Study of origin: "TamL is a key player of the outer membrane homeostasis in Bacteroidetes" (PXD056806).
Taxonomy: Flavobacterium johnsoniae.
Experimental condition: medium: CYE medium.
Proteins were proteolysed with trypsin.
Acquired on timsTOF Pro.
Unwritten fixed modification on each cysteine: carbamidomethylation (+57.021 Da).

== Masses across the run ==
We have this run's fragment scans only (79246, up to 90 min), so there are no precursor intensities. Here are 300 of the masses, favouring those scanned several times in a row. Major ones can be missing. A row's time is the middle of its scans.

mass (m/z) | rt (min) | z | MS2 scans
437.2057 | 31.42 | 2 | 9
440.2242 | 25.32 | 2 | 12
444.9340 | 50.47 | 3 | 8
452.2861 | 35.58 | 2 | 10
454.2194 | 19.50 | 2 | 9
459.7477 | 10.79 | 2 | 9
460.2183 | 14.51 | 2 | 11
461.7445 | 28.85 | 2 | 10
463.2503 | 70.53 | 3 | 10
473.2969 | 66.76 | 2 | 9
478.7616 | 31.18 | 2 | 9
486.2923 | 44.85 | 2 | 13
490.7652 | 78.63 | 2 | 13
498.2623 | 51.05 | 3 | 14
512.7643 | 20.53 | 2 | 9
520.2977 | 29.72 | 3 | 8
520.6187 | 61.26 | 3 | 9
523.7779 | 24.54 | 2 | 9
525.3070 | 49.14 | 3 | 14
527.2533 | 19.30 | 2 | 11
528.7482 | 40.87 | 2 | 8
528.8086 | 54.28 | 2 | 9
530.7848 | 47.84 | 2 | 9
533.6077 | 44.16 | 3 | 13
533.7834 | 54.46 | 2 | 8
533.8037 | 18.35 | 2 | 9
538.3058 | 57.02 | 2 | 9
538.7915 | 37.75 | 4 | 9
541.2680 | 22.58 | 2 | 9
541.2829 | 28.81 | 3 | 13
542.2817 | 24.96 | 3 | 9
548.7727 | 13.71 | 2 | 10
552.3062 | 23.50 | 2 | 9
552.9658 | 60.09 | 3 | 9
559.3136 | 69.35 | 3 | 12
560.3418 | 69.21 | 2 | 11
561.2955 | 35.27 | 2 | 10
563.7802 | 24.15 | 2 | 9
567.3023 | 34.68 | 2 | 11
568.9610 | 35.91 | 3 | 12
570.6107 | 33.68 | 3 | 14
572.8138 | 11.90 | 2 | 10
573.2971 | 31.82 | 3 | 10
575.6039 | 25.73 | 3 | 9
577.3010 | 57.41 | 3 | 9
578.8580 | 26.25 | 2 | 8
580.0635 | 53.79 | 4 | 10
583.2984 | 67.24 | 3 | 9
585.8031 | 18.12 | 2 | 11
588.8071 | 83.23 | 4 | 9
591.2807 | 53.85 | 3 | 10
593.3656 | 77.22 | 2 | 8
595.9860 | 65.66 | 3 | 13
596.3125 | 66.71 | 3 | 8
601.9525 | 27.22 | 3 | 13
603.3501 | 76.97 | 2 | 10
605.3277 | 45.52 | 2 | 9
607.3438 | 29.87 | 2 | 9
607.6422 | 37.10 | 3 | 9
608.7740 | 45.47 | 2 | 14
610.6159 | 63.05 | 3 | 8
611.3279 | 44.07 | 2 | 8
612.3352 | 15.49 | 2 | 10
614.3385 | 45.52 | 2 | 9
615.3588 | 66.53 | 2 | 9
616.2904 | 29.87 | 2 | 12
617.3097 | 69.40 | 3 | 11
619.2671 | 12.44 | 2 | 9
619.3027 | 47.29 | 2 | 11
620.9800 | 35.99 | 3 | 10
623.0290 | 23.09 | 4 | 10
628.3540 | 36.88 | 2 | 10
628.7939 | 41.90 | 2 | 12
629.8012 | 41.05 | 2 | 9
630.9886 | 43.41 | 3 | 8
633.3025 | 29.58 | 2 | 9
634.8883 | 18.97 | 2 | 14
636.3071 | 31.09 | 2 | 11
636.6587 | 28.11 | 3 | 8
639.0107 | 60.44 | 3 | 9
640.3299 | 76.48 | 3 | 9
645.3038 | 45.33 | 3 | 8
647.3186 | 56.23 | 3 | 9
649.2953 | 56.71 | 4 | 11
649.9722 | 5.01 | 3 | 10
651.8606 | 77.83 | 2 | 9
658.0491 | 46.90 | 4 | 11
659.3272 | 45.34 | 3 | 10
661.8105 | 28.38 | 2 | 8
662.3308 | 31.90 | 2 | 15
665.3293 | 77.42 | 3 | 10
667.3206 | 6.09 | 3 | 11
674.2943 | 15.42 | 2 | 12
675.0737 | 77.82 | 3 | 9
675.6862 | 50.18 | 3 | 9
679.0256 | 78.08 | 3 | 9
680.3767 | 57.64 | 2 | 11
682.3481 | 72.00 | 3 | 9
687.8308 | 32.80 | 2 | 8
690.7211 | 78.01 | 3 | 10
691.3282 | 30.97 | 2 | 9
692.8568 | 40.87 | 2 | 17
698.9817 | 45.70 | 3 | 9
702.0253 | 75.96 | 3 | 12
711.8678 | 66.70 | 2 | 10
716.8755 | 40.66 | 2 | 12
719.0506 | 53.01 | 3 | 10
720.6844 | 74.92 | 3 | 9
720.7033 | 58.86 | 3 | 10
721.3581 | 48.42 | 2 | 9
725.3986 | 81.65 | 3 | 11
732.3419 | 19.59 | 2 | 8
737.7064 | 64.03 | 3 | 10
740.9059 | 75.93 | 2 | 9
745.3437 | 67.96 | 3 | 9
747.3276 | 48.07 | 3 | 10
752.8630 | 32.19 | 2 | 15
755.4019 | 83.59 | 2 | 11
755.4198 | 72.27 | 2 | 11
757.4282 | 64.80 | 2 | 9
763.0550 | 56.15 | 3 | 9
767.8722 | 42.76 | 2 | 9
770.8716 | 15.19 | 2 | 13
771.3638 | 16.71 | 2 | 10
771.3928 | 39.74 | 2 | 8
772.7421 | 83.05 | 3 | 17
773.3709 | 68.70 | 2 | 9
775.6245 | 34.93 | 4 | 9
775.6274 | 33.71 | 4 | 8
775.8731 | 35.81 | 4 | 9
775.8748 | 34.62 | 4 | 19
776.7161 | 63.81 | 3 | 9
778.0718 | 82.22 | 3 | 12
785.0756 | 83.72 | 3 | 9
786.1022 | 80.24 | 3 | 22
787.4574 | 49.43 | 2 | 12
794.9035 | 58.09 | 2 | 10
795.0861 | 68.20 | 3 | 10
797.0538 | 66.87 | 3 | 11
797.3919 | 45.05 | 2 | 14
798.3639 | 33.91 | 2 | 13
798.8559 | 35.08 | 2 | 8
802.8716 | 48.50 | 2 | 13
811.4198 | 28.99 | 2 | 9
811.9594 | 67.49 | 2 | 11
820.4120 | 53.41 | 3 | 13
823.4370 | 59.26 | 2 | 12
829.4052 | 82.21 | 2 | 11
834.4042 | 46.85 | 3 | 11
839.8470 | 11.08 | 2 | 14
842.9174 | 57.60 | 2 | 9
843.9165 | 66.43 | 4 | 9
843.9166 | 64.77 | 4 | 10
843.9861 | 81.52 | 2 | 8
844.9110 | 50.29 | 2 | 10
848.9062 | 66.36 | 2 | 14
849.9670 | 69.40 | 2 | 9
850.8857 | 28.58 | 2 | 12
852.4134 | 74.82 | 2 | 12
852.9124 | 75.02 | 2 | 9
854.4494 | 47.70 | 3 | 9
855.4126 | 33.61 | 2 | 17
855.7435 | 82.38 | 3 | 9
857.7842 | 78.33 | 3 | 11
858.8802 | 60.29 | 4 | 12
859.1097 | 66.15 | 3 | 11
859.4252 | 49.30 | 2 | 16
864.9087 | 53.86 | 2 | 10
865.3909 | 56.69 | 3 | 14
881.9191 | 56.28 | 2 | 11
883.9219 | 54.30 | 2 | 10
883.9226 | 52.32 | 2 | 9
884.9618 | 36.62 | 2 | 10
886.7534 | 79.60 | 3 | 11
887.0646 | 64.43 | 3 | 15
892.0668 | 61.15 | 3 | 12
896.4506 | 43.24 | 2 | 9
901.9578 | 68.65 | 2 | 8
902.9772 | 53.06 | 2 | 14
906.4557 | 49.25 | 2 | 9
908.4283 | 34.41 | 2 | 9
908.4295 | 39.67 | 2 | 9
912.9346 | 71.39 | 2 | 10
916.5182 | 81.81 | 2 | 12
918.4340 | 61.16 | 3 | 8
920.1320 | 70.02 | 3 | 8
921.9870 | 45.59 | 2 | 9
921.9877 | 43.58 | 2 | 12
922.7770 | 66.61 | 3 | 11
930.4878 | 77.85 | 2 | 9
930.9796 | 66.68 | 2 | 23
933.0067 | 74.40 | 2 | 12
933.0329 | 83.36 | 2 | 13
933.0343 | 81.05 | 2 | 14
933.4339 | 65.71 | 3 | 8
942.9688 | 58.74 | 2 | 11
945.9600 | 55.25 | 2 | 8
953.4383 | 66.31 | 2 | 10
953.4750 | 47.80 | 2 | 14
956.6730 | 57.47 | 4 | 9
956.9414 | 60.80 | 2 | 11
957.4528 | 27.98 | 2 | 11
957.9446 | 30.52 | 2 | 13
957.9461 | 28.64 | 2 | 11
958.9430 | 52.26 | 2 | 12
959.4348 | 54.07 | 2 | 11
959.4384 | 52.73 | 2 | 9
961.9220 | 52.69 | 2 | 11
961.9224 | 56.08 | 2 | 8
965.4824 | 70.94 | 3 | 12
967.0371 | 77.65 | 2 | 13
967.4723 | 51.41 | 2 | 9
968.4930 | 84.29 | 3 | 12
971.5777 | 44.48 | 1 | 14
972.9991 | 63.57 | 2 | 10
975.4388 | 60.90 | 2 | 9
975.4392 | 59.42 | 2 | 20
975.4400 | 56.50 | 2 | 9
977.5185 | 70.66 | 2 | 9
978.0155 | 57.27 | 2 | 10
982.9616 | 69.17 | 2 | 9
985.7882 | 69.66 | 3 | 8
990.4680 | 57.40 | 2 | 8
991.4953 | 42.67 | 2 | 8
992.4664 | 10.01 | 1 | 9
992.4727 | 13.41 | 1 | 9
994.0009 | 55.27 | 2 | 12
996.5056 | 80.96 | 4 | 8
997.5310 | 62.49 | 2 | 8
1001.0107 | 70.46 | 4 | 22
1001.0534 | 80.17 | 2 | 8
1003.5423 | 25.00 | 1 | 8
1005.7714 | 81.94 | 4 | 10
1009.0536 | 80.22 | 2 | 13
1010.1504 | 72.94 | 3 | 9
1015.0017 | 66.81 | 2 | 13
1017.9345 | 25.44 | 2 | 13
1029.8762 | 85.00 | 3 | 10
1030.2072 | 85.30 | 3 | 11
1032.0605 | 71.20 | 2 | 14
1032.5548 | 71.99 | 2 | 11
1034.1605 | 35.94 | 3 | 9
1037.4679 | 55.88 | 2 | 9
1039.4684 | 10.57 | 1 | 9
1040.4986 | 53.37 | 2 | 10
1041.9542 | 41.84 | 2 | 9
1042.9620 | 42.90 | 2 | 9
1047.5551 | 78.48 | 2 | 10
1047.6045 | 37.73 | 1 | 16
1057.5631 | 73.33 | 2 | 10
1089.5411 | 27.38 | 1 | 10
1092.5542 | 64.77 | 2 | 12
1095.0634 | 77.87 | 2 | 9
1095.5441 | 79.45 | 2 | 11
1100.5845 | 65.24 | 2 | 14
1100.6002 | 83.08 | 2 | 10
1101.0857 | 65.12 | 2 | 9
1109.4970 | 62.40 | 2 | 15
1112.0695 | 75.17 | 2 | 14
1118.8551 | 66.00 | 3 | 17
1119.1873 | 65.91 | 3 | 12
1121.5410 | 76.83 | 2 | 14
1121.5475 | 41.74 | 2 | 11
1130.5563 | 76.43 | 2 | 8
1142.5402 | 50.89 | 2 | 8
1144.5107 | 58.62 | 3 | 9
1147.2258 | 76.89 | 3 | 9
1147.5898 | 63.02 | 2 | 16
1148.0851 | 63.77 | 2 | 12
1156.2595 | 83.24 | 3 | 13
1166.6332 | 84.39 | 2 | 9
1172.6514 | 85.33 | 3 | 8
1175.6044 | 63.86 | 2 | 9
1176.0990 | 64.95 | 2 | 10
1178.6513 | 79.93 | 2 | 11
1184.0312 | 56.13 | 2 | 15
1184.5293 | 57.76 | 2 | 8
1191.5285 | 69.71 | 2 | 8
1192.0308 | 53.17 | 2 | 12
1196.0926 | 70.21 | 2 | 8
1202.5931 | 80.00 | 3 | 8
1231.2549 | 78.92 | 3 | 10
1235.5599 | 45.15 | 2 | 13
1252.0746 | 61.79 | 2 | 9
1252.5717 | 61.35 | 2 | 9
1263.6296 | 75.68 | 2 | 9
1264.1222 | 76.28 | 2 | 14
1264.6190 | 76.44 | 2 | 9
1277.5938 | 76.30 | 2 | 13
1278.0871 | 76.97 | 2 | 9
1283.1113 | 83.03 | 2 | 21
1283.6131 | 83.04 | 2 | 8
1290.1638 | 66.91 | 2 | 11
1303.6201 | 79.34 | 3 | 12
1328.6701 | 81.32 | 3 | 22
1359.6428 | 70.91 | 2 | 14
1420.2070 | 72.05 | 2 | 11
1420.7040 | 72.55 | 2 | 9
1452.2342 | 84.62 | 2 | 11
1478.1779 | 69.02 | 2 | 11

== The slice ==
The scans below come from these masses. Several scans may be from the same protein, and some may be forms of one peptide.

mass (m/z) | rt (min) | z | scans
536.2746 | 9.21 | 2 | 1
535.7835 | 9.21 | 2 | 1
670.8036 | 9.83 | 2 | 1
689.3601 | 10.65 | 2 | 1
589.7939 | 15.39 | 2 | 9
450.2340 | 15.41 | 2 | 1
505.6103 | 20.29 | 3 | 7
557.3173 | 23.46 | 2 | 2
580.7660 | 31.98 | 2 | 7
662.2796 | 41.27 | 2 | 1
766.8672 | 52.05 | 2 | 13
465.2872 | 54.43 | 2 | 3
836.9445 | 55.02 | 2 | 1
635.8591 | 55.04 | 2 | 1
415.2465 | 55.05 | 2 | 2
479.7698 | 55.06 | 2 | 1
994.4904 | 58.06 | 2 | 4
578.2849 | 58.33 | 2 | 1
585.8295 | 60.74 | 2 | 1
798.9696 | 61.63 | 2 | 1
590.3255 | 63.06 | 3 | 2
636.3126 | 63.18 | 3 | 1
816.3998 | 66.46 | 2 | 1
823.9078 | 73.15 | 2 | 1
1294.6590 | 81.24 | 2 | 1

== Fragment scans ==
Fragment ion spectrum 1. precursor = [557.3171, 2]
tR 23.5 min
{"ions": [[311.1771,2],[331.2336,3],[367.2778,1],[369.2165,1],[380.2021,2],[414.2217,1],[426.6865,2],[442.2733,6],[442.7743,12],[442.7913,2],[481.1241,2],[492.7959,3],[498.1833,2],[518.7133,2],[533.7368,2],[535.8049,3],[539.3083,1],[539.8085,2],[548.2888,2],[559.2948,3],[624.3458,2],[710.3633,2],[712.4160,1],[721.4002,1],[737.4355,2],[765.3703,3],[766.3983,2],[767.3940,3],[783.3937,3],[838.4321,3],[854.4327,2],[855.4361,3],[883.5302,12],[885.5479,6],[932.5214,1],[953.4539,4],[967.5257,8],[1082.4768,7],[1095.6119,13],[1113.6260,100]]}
Match: ETPARLDAIK - 0.99
From: OmpA/MotB domain protein (Fjoh_0697, A5FM39)
Annotated peaks:
- 1113.6260: prec
- 883.5302: y8
- 967.5257: b9
- 442.2733: y8^2
- 783.3937: b7
- 492.7959: y9^2
- 331.2336: y3
- 854.4327: b8

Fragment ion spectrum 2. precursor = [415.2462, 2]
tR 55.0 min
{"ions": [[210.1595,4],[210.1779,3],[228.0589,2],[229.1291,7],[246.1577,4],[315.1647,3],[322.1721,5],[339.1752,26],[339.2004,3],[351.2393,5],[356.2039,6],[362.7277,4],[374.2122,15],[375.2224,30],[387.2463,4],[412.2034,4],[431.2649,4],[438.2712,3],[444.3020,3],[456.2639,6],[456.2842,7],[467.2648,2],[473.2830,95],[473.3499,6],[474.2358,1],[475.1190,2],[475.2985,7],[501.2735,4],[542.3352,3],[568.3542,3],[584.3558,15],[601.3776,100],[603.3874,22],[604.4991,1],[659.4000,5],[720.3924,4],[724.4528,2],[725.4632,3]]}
Match: DLKVQAR - 0.98
From: OmpA/MotB domain protein (Fjoh_0697, A5FM39)
Annotated peaks:
- 601.3776: y5
- 473.2830: y4
- 584.3558: y5-NH3
- 374.2122: y3
- 456.2842: b4
- 229.1291: y2-NH3
- 356.2039: y3-H2O
- 456.2639: y4-NH3
- 246.1577: y2
- 438.2712: b4-H2O
- 339.2004: b3-H2O

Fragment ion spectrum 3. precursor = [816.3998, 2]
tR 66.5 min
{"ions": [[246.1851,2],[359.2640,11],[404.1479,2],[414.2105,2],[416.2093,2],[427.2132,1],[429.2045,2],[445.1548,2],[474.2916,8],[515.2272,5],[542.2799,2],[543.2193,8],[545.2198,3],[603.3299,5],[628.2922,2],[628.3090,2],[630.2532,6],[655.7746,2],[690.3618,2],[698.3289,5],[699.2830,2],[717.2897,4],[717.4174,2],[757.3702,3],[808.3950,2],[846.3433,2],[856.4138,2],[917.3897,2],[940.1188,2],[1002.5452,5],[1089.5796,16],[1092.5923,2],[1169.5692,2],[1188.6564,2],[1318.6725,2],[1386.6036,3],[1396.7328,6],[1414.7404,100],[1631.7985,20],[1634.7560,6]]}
Match: GCPEVSSQALEDLKV - 0.99
From: OmpA/MotB domain protein (Fjoh_0697, A5FM39)
Annotated peaks:
- 1414.7404: y13
- 1631.7985: prec
- 1089.5796: y10
- 359.2640: y3
- 543.2193: b5
- 474.2916: y4
- 1396.7328: y13-H2O
- 630.2532: b6
- 603.3299: y5
- 515.2272: a5
- 1002.5452: y9
- 717.2897: b7
- 1386.6036: b13
- 628.2922: PEVSSQ internal
- 1188.6564: y11
- 246.1851: y2
- 699.2830: b7-H2O

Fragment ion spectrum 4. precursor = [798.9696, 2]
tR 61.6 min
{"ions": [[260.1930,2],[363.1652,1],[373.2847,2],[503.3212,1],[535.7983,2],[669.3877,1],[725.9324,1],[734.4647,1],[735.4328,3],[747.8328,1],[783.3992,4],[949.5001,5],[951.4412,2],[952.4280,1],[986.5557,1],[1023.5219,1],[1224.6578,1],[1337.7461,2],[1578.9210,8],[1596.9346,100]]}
Match: ETPARLDAIKEILK - 0.60
From: OmpA/MotB domain protein (Fjoh_0697, A5FM39), if the peptide is right
Annotated peaks:
- 1596.9346: prec
- 949.5001: b9-H2O
- 783.3992: b7
- 373.2847: y3
- 260.1930: y2
- 1337.7461: b12
- 669.3877: b12^2
- 1224.6578: b11
- 725.9324: y13-NH3^2

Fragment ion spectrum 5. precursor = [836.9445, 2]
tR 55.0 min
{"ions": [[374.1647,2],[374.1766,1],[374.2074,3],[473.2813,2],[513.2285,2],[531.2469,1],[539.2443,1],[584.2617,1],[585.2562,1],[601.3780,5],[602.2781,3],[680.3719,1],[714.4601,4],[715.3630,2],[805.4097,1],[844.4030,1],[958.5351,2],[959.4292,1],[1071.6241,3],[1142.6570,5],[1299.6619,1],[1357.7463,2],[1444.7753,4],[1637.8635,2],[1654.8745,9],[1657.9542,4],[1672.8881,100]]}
Compared with scan 2, this peptide measures about 843.40 Da heavier. Shared peaks include that scan's y3, y4 and y5. Moved by the same mass: that scan's b4 to 1299.6619 (b12 here).
Match: EVSSQALEDLKVQAR - 0.99
From: OmpA/MotB domain protein (Fjoh_0697, A5FM39)
Annotated peaks:
- 1672.8881: prec
- 601.3780: y5
- 1142.6570: y10
- 714.4601: y6
- 1444.7753: y13
- 1071.6241: y9
- 374.2074: y3
- 602.2781: b6
- 715.3630: b7
- 1357.7463: y12
- 473.2813: y4
- 513.2285: b5-H2O
- 958.5351: y8
- 374.1647: SSQA internal
- 1299.6619: b12
- 959.4292: b9
- 844.4030: b8
- 584.2617: b6-H2O
- 531.2469: b5
- 585.2562: b6-NH3

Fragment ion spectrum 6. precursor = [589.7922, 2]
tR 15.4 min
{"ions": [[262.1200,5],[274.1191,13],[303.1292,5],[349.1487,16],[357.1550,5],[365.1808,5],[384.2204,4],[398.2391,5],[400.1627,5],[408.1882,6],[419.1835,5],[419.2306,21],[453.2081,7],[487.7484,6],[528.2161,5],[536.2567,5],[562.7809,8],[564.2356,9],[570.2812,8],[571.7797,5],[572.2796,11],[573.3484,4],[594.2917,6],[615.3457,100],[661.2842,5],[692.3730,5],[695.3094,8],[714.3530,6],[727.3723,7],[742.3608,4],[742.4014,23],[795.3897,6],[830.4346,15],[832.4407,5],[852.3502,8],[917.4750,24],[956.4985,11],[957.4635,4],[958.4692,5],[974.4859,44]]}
Match: GFGSSQPVASNK - 0.99
From: OmpA/MotB domain protein (Fjoh_0697, A5FM39)
Annotated peaks:
- 615.3457: y6
- 974.4859: y10
- 917.4750: y9
- 419.2306: y4
- 349.1487: b4
- 830.4346: y8
- 956.4985: y10-H2O
- 564.2356: b6
- 487.7484: y10^2
- 303.1292: SSQ internal
- 958.4692: y10-NH3 13C
- 661.2842: b7
- 262.1200: b3
- 957.4635: y10-NH3
- 742.3608: b8-H2O

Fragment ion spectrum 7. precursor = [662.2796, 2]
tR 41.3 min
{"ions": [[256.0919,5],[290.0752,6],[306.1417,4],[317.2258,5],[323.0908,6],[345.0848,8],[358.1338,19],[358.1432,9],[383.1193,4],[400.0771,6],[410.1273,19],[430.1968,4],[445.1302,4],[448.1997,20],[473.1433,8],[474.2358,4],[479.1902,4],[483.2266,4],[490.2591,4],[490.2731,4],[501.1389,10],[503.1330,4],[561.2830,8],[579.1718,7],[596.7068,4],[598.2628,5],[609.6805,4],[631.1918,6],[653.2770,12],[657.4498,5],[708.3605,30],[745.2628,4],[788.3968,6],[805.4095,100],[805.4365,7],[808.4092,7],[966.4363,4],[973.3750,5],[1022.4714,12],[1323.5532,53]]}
Match: EN[+0.9840]GGCPFLDADK - 0.95
From: OmpA/MotB domain protein (Fjoh_0697, A5FM39)
Annotated peaks:
- 805.4095: y7
- 1323.5532: prec
- 708.3605: y6
- 448.1997: y4
- 653.2770: prec-H2O^2
- 1022.4714: y9
- 501.1389: b5-H2O
- 561.2830: y5
- 788.3968: y7-NH3
- 973.3750: b9-H2O
- 483.2266: y8^2
- 745.2628: b7-H2O
- 430.1968: y4-H2O

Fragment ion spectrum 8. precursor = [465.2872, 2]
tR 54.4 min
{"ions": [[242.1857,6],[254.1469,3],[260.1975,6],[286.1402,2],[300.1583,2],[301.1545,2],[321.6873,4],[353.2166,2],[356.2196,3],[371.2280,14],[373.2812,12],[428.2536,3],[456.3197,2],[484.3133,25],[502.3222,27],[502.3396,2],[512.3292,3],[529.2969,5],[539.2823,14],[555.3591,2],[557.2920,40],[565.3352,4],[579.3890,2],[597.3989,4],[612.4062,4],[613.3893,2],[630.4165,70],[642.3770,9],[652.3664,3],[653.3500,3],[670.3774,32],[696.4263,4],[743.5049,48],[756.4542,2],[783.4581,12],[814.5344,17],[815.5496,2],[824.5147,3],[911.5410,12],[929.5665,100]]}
Match: DAIKEILK - 0.98
From: OmpA/MotB domain protein (Fjoh_0697, A5FM39)
Annotated peaks:
- 929.5665: prec
- 630.4165: y5
- 743.5049: y6
- 557.2920: b5
- 670.3774: b6
- 502.3222: y4
- 484.3133: y4-H2O
- 814.5344: y7
- 371.2280: IKE internal
- 539.2823: b5-H2O
- 373.2812: y3
- 783.4581: b7
- 260.1975: y2
- 242.1857: y2-H2O
- 529.2969: a5
- 612.4062: y5-H2O
- 652.3664: b6-H2O
- 356.2196: EIL internal
- 653.3500: b6-NH3
- 428.2536: b4
- 300.1583: b3
- 613.3893: y5-NH3
- 353.2166: IKE-H2O internal

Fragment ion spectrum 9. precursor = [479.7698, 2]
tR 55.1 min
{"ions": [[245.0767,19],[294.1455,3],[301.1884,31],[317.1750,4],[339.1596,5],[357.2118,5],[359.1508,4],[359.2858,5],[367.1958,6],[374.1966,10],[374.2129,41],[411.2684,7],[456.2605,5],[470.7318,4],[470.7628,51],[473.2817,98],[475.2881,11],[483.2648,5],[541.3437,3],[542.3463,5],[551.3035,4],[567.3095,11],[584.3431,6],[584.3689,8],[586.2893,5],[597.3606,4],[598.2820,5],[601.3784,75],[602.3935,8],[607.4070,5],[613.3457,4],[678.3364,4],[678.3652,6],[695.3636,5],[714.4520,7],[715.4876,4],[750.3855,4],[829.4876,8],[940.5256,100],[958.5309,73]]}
Relative to scan 2, the neutral mass is about 129.05 Da heavier. Recurring here: scan 2's y3, y4 and y5.
Match: EDLKVQAR - 0.99
From: OmpA/MotB domain protein (Fjoh_0697, A5FM39)
Annotated peaks:
- 473.2817: y4
- 601.3784: y5
- 958.5309: prec
- 470.7628: prec-H2O^2
- 374.2129: y3
- 301.1884: y5^2
- 245.0767: b2
- 567.3095: b5-H2O
- 829.4876: y7
- 714.4520: y6
- 584.3431: y5-NH3
- 357.2118: DLK internal
- 456.2605: y4-NH3
- 695.3636: b6-H2O

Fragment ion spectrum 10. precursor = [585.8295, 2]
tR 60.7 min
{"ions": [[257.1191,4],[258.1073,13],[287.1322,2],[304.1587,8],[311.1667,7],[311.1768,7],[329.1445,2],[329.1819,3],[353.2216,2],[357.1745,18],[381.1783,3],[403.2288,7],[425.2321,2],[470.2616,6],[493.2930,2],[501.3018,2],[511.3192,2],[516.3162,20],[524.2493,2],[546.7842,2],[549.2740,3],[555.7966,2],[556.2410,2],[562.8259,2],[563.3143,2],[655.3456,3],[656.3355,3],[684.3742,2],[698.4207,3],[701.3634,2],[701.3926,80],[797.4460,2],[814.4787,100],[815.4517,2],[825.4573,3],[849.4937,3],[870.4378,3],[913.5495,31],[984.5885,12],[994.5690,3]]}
Match: AN[+0.9840]AVLNALVER - 0.98
From: OmpA/MotB domain protein (Fjoh_0697, A5FM39)
Annotated peaks:
- 814.4787: y7
- 701.3926: y6
- 913.5495: y8
- 516.3162: y4
- 357.1745: b4
- 258.1073: b3
- 984.5885: y9
- 304.1587: y2
- 403.2288: y3
- 470.2616: b5
- 329.1819: a4
- 655.3456: b7
- 849.4937: b9-H2O
- 797.4460: y7-NH3
- 684.3742: y6-NH3
- 287.1322: y2-NH3

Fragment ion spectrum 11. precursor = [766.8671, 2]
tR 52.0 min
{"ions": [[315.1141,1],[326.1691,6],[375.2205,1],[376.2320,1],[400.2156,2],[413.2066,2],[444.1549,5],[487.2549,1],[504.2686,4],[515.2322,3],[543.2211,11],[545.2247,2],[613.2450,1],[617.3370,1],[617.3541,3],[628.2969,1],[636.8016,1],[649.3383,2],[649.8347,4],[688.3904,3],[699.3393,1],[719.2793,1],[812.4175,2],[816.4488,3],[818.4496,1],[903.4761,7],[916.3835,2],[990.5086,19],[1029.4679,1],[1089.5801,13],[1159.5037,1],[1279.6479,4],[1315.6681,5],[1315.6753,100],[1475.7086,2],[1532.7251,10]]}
Compared with scan 3, the neutral mass is about 99.07 Da lighter. Recurring here: that scan's b5. Shifted by that mass: scan 3's y4 to 375.2205 (y3 here), y5 to 504.2686 (y4 here), y9 to 903.4761 (y8 here), y10 to 990.5086 (y9 here), y11 to 1089.5801 (y10 here).
Match: GCPEVSSQALEDLK - 0.99
From: OmpA/MotB domain protein (Fjoh_0697, A5FM39)
Annotated peaks:
- 1315.6753: y12
- 990.5086: y9
- 1089.5801: y10
- 543.2211: b5
- 1532.7251: prec
- 903.4761: y8
- 326.1691: PEV internal
- 444.1549: b4
- 504.2686: y4
- 649.8347: y12-NH3^2
- 617.3541: y5
- 688.3904: y6
- 816.4488: y7
- 515.2322: a5
- 413.2066: PEVS internal
- 400.2156: y7-NH3^2
- 649.3383: y12-H2O^2
- 1475.7086: y13
- 916.3835: b9
- 1029.4679: b10
- 315.1141: b3
- 628.2969: PEVSSQ internal
- 487.2549: y9-NH3^2
- 375.2205: y3

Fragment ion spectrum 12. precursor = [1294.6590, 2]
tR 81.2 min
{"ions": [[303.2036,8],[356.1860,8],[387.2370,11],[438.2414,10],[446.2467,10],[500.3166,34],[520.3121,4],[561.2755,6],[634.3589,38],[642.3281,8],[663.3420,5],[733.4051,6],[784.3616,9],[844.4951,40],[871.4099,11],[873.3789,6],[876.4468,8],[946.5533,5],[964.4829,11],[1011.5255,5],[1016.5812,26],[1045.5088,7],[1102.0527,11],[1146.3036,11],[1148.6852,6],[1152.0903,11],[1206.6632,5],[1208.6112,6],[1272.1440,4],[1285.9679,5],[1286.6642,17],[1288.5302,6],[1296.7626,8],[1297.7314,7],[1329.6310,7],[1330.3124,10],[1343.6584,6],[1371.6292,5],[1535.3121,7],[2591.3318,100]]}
Match: SVTVICPNAEIADAMATPISIMGVK - 0.60
From: FAD:protein FMN transferase (SAMN05444388_1258, A0A1M5W805), if the peptide is right
Annotated peaks:
- 844.4951: y8
- 634.3589: y6
- 1016.5812: y10
- 303.2036: y3
- 642.3281: b6-H2O

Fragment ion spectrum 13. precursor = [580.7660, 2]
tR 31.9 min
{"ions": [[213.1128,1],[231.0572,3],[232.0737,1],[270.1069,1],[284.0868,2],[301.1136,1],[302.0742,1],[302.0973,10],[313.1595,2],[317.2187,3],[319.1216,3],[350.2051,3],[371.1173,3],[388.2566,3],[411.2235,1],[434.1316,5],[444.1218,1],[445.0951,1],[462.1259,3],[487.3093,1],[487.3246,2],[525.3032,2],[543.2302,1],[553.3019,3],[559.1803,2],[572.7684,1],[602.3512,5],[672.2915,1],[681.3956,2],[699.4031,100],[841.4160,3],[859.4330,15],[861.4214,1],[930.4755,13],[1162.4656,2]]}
Match: DDACPDVAGLK - 0.99
From: OmpA/MotB domain protein (Fjoh_0697, A5FM39)
Annotated peaks:
- 699.4031: y7
- 859.4330: y8
- 930.4755: y9
- 302.0973: b3
- 434.1316: a4
- 602.3512: y6
- 317.2187: y3
- 231.0572: b2
- 553.3019: PDVAGL internal
- 388.2566: y4
- 350.2051: y7^2
- 841.4160: y8-H2O
- 462.1259: b4
- 487.3246: y5
- 681.3956: y7-H2O
- 559.1803: b5
- 284.0868: b3-H2O
- 444.1218: b4-H2O
- 232.0737: AC internal

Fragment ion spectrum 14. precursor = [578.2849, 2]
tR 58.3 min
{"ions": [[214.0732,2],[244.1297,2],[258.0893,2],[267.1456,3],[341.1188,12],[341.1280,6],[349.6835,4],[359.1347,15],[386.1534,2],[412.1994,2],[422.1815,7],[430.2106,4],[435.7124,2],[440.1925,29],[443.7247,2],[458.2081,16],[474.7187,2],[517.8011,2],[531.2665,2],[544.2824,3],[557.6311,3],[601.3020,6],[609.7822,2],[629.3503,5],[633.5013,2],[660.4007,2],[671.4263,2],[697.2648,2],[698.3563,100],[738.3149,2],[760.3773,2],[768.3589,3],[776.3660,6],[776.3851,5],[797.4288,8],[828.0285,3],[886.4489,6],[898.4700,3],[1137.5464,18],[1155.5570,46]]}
Match: CPTVPGPASNR - 0.99
From: OmpA/MotB domain protein (Fjoh_0697, A5FM39)
Annotated peaks:
- 698.3563: y7
- 1155.5570: prec
- 440.1925: b4-H2O
- 458.2081: b4
- 359.1347: b3
- 797.4288: y8
- 341.1280: b3-H2O
- 601.3020: y6
- 430.2106: y4-NH3
- 349.6835: y7^2
- 544.2824: y5
- 898.4700: y9
- 258.0893: b2

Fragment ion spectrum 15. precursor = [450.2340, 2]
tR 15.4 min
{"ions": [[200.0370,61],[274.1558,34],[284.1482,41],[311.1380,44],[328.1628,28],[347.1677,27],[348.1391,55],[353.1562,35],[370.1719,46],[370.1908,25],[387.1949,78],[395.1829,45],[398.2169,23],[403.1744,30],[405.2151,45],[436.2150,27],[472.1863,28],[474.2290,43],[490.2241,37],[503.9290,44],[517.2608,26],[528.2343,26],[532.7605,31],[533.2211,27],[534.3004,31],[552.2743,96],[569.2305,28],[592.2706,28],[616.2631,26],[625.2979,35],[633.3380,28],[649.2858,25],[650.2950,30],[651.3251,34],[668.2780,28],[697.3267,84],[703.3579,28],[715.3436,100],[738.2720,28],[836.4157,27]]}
Match: AIYFNSGK - 0.90
From: OmpA/MotB domain protein (Fjoh_0697, A5FM39)
Annotated peaks:
- 715.3436: y6
- 552.2743: y5
- 697.3267: y6-H2O
- 387.1949: y4-H2O
- 405.2151: y4
- 592.2706: b5-NH3

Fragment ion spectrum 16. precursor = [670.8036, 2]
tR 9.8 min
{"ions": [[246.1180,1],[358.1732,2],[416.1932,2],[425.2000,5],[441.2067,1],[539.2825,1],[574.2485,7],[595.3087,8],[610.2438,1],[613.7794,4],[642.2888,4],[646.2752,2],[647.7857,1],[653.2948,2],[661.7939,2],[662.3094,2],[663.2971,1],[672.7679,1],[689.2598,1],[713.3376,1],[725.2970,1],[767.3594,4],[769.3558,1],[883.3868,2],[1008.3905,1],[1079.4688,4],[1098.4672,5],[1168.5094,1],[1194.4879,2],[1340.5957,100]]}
Match: GGKDTDGDGIYDK - 0.99
From: OmpA/MotB domain protein (Fjoh_0697, A5FM39)
Annotated peaks:
- 1340.5957: prec
- 595.3087: y5
- 574.2485: b6
- 425.2000: y3
- 1098.4672: y10
- 613.7794: y11^2
- 767.3594: y7
- 1079.4688: b11
- 642.2888: y12^2
- 358.1732: b4
- 1194.4879: b12
- 661.7939: prec-H2O^2
- 441.2067: b5-H2O

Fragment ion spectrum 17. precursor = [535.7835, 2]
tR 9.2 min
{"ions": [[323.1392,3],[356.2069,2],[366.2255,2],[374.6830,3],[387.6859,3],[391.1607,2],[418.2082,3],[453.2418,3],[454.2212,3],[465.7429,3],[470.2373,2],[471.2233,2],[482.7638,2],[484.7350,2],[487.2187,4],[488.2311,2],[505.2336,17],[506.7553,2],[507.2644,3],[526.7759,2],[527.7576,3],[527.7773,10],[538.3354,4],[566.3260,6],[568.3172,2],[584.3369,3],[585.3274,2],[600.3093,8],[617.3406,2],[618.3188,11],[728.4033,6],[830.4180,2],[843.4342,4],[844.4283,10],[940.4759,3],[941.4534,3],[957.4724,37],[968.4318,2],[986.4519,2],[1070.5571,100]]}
Match: no peptide assigned

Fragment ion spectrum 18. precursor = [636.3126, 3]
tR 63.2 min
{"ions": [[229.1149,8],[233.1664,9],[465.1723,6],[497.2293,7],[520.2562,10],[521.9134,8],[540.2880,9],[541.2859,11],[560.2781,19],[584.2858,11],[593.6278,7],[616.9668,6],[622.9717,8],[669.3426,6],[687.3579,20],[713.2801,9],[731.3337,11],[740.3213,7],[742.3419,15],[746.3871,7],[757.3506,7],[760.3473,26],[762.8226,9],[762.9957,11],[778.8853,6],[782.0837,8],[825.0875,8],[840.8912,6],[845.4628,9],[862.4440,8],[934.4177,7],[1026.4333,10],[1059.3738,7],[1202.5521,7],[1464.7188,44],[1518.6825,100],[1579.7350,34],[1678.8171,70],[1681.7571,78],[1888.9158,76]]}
Match: EVVDEELDKYFIHDR - 0.90
From: Alpha,alpha-trehalase (SAMN05444388_101688, A0A1M5H3G3)
Annotated peaks:
- 1678.8171: y13
- 1464.7188: y11
- 1579.7350: y12
- 687.3579: y5
- 520.2562: b9-H2O^2
- 540.2880: y4
- 229.1149: b2
- 1202.5521: b10-H2O
- 669.3426: y5-H2O

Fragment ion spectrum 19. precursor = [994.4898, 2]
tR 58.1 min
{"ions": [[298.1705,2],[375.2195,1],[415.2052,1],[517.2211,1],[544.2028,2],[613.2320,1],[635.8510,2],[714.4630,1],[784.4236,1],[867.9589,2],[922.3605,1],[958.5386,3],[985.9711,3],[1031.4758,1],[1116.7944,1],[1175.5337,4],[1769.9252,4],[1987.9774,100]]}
Match: not identified

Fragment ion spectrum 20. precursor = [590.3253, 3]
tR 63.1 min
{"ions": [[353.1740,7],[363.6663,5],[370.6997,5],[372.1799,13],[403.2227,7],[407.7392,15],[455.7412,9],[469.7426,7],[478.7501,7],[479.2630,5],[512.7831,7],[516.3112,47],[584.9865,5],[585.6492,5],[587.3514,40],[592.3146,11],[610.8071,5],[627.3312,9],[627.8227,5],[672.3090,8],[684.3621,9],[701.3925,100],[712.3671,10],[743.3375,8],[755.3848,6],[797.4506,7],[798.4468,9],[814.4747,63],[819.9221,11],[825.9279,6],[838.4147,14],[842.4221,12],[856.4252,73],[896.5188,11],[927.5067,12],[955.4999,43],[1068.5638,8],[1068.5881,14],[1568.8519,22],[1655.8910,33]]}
Relative to scan 10, the neutral mass is about 598.31 Da heavier. Shared peaks include that scan's y3, y4, y6 and y7. Shifted by that mass: scan 10's b3 to 856.4252 (b8 here), b4 to 955.4999 (b9 here), b5 to 1068.5881 (b10 here).
Match: LSQDRANAVLNALVER - 0.99
From: OmpA/MotB domain protein (Fjoh_0697, A5FM39)
Annotated peaks:
- 701.3925: y6
- 856.4252: b8
- 814.4747: y7
- 516.3112: y4
- 955.4999: b9
- 587.3514: y5
- 1655.8910: y15
- 1568.8519: y14
- 407.7392: y7^2
- 838.4147: b8-H2O
- 1068.5881: b10
- 819.9221: y15-NH3^2
- 896.5188: y8-NH3
- 627.3312: b12^2
- 684.3621: y6-NH3
- 797.4506: y7-NH3
- 403.2227: y3
- 469.7426: b9-NH3^2

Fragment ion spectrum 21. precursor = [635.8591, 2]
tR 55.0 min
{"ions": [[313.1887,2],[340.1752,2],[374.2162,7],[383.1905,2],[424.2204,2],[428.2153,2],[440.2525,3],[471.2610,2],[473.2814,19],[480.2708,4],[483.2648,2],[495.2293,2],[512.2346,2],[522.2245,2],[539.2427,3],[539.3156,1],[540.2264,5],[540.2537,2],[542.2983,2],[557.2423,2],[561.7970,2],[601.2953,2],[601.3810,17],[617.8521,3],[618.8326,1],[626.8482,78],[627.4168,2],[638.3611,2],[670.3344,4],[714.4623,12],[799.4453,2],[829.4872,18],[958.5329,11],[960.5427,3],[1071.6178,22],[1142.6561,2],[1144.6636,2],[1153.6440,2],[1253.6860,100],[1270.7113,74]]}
Against scan 9, this peptide measures about 312.18 Da heavier. Shared peaks include that scan's y3, y4, y5, y6 and y7.
Match: QALEDLKVQAR - 0.99
From: OmpA/MotB domain protein (Fjoh_0697, A5FM39)
Annotated peaks:
- 626.8482: prec-H2O^2
- 1270.7113: prec
- 1071.6178: y9
- 473.2814: y4
- 829.4872: y7
- 601.3810: y5
- 714.4623: y6
- 958.5329: y8
- 374.2162: y3
- 540.2264: b5-NH3
- 670.3344: b6
- 539.2427: b5-H2O
- 440.2525: b8-H2O^2
- 424.2204: b4-H2O
- 1142.6561: y10
- 471.2610: y8-NH3^2
- 313.1887: b3

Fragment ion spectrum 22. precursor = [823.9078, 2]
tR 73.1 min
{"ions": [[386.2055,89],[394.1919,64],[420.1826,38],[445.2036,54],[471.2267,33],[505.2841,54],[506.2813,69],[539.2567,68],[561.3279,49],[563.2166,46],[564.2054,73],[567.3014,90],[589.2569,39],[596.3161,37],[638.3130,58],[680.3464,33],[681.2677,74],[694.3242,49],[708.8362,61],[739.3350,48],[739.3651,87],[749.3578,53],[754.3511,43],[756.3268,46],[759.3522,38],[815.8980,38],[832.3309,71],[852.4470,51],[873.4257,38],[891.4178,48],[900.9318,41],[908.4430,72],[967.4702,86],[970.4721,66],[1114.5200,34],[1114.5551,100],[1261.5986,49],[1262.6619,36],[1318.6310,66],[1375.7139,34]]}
Match: ITNGFFDITYGGVDK - 0.99
From: FAD:protein FMN transferase (SAMN05444388_1258, A0A1M5W805)
Annotated peaks:
- 1114.5551: y10
- 386.2055: b4
- 739.3651: y7
- 967.4702: y9
- 908.4430: b8
- 1318.6310: y12
- 638.3130: y6
- 852.4470: y8
- 1261.5986: y11
- 891.4178: b8-NH3
- 680.3464: b6

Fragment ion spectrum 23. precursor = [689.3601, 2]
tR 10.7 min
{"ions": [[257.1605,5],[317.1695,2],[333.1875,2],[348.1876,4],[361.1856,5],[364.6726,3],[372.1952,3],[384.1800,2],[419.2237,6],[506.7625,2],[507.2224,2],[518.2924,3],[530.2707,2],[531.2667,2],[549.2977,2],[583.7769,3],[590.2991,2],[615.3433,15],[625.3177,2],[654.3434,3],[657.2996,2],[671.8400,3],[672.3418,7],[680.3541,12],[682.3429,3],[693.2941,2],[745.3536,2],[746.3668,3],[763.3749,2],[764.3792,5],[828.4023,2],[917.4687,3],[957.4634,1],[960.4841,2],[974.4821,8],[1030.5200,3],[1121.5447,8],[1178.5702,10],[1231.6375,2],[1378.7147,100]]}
Relative to scan 6, this peptide measures about 199.14 Da heavier. The peaks in common include scan 6's y4, y6, y9 and y10. Shifted by that mass: that scan's b6 to 763.3749 (b8 here).
Match: AKGFGSSQPVASNK - 0.99
From: OmpA/MotB domain protein (Fjoh_0697, A5FM39)
Annotated peaks:
- 615.3433: y6
- 680.3541: prec-H2O^2
- 1178.5702: y12
- 974.4821: y10
- 1121.5447: y11
- 419.2237: y4
- 257.1605: b3
- 348.1876: y3
- 518.2924: y5
- 1030.5200: b11
- 917.4687: y9
- 506.7625: b11-H2O^2
- 763.3749: b8
- 530.2707: b6-H2O
- 745.3536: b8-H2O
- 957.4634: y10-NH3

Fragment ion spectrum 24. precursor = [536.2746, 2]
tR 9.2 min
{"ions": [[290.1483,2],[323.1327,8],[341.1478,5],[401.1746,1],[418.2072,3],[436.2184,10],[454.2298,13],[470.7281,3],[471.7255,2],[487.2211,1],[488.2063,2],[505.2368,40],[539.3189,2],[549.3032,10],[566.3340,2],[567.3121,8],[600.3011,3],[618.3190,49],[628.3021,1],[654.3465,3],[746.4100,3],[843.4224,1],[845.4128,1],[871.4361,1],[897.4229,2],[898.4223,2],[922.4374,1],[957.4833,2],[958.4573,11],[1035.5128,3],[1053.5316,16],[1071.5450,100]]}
Match: IN[-17.0265]DKLSQDR - 0.70
From: OmpA/MotB domain protein (Fjoh_0697, A5FM39), if the peptide is right
Annotated peaks:
- 1071.5450: prec
- 618.3190: y5
- 505.2368: y4
- 454.2298: b4
- 958.4573: y8
- 549.3032: b5-H2O
- 436.2184: b4-H2O
- 567.3121: b5
- 341.1478: N[-17.0265]DK internal
- 600.3011: y5-H2O
- 418.2072: y3
- 746.4100: y6
- 654.3465: b6
- 470.7281: y8-H2O^2
- 290.1483: y2
- 897.4229: b8
- 898.4223: b8 13C
- 488.2063: y4-NH3
- 539.3189: a5
- 843.4224: y7-H2O
- 487.2211: y4-H2O
- 401.1746: y3-NH3

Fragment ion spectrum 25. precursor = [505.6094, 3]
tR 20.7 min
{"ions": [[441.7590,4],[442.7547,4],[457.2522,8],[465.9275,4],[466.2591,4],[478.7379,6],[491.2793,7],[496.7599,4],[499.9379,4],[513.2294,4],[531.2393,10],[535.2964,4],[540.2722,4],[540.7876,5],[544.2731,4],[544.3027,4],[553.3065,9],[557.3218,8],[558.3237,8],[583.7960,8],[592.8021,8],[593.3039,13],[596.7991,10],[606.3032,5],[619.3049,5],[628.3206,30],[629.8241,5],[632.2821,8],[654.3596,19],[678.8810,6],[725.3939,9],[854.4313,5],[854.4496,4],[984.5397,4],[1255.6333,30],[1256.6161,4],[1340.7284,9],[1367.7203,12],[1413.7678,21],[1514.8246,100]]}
Match: TGDKETPARLDAIK - 0.99
From: OmpA/MotB domain protein (Fjoh_0697, A5FM39)
Annotated peaks:
- 1514.8246: prec
- 628.3206: b12^2
- 1255.6333: b12
- 1413.7678: y13
- 531.2393: b5
- 632.2821: b6
- 583.7960: b11-H2O^2
- 592.8021: b11^2
- 557.3218: y10^2
- 478.7379: b9^2
- 678.8810: y12^2
- 619.3049: b12-H2O^2
- 513.2294: b5-H2O
- 499.9379: prec-NH3^3

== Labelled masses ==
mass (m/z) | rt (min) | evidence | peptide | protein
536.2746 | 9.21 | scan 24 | IN[-17.0265]DKLSQDR (uncertain) | OmpA/MotB domain protein (A5FM39), if the peptide is right
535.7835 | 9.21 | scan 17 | not assigned | -
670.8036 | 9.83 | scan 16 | GGKDTDGDGIYDK | OmpA/MotB domain protein (A5FM39)
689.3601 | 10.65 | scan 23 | AKGFGSSQPVASNK | OmpA/MotB domain protein (A5FM39)
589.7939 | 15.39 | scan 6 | GFGSSQPVASNK | OmpA/MotB domain protein (A5FM39)
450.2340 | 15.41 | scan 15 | AIYFNSGK | OmpA/MotB domain protein (A5FM39)
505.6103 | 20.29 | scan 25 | TGDKETPARLDAIK | OmpA/MotB domain protein (A5FM39)
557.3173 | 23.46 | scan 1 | ETPARLDAIK | OmpA/MotB domain protein (A5FM39)
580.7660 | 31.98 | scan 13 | DDACPDVAGLK | OmpA/MotB domain protein (A5FM39)
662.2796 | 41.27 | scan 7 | EN[+0.9840]GGCPFLDADK | OmpA/MotB domain protein (A5FM39)
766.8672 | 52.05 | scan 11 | GCPEVSSQALEDLK | OmpA/MotB domain protein (A5FM39)
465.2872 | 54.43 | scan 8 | DAIKEILK | OmpA/MotB domain protein (A5FM39)
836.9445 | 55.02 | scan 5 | EVSSQALEDLKVQAR | OmpA/MotB domain protein (A5FM39)
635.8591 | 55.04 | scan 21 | QALEDLKVQAR | OmpA/MotB domain protein (A5FM39)
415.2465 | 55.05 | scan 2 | DLKVQAR | OmpA/MotB domain protein (A5FM39)
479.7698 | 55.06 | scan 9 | EDLKVQAR | OmpA/MotB domain protein (A5FM39)
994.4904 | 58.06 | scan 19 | not assigned | -
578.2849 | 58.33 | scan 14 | CPTVPGPASNR | OmpA/MotB domain protein (A5FM39)
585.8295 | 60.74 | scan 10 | AN[+0.9840]AVLNALVER | OmpA/MotB domain protein (A5FM39)
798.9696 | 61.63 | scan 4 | ETPARLDAIKEILK (uncertain) | OmpA/MotB domain protein (A5FM39), if the peptide is right
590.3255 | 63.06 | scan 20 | LSQDRANAVLNALVER | OmpA/MotB domain protein (A5FM39)
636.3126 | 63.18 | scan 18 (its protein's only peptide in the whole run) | EVVDEELDKYFIHDR | Alpha,alpha-trehalase (A0A1M5H3G3) (rests on one peptide)
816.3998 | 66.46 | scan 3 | GCPEVSSQALEDLKV | OmpA/MotB domain protein (A5FM39)
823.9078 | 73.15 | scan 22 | ITNGFFDITYGGVDK | FAD:protein FMN transferase (A0A1M5W805)
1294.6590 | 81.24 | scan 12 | SVTVICPNAEIADAMATPISIMGVK (uncertain) | FAD:protein FMN transferase (A0A1M5W805), if the peptide is right

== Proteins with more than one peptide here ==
- Scans 1, 2, 3, 5, 6, 7, 8, 9, 10, 11, 13, 14, 15, 16, 20, 21, 23 and 25: 18 peptides of OmpA/MotB domain protein (Fjoh_0697, A5FM39). These scans cover residues 217-240, 322-333, 343-379, 384-401, 426-441 and 450-463 of its 487 residues. Scans 4 and 24 may belong here too.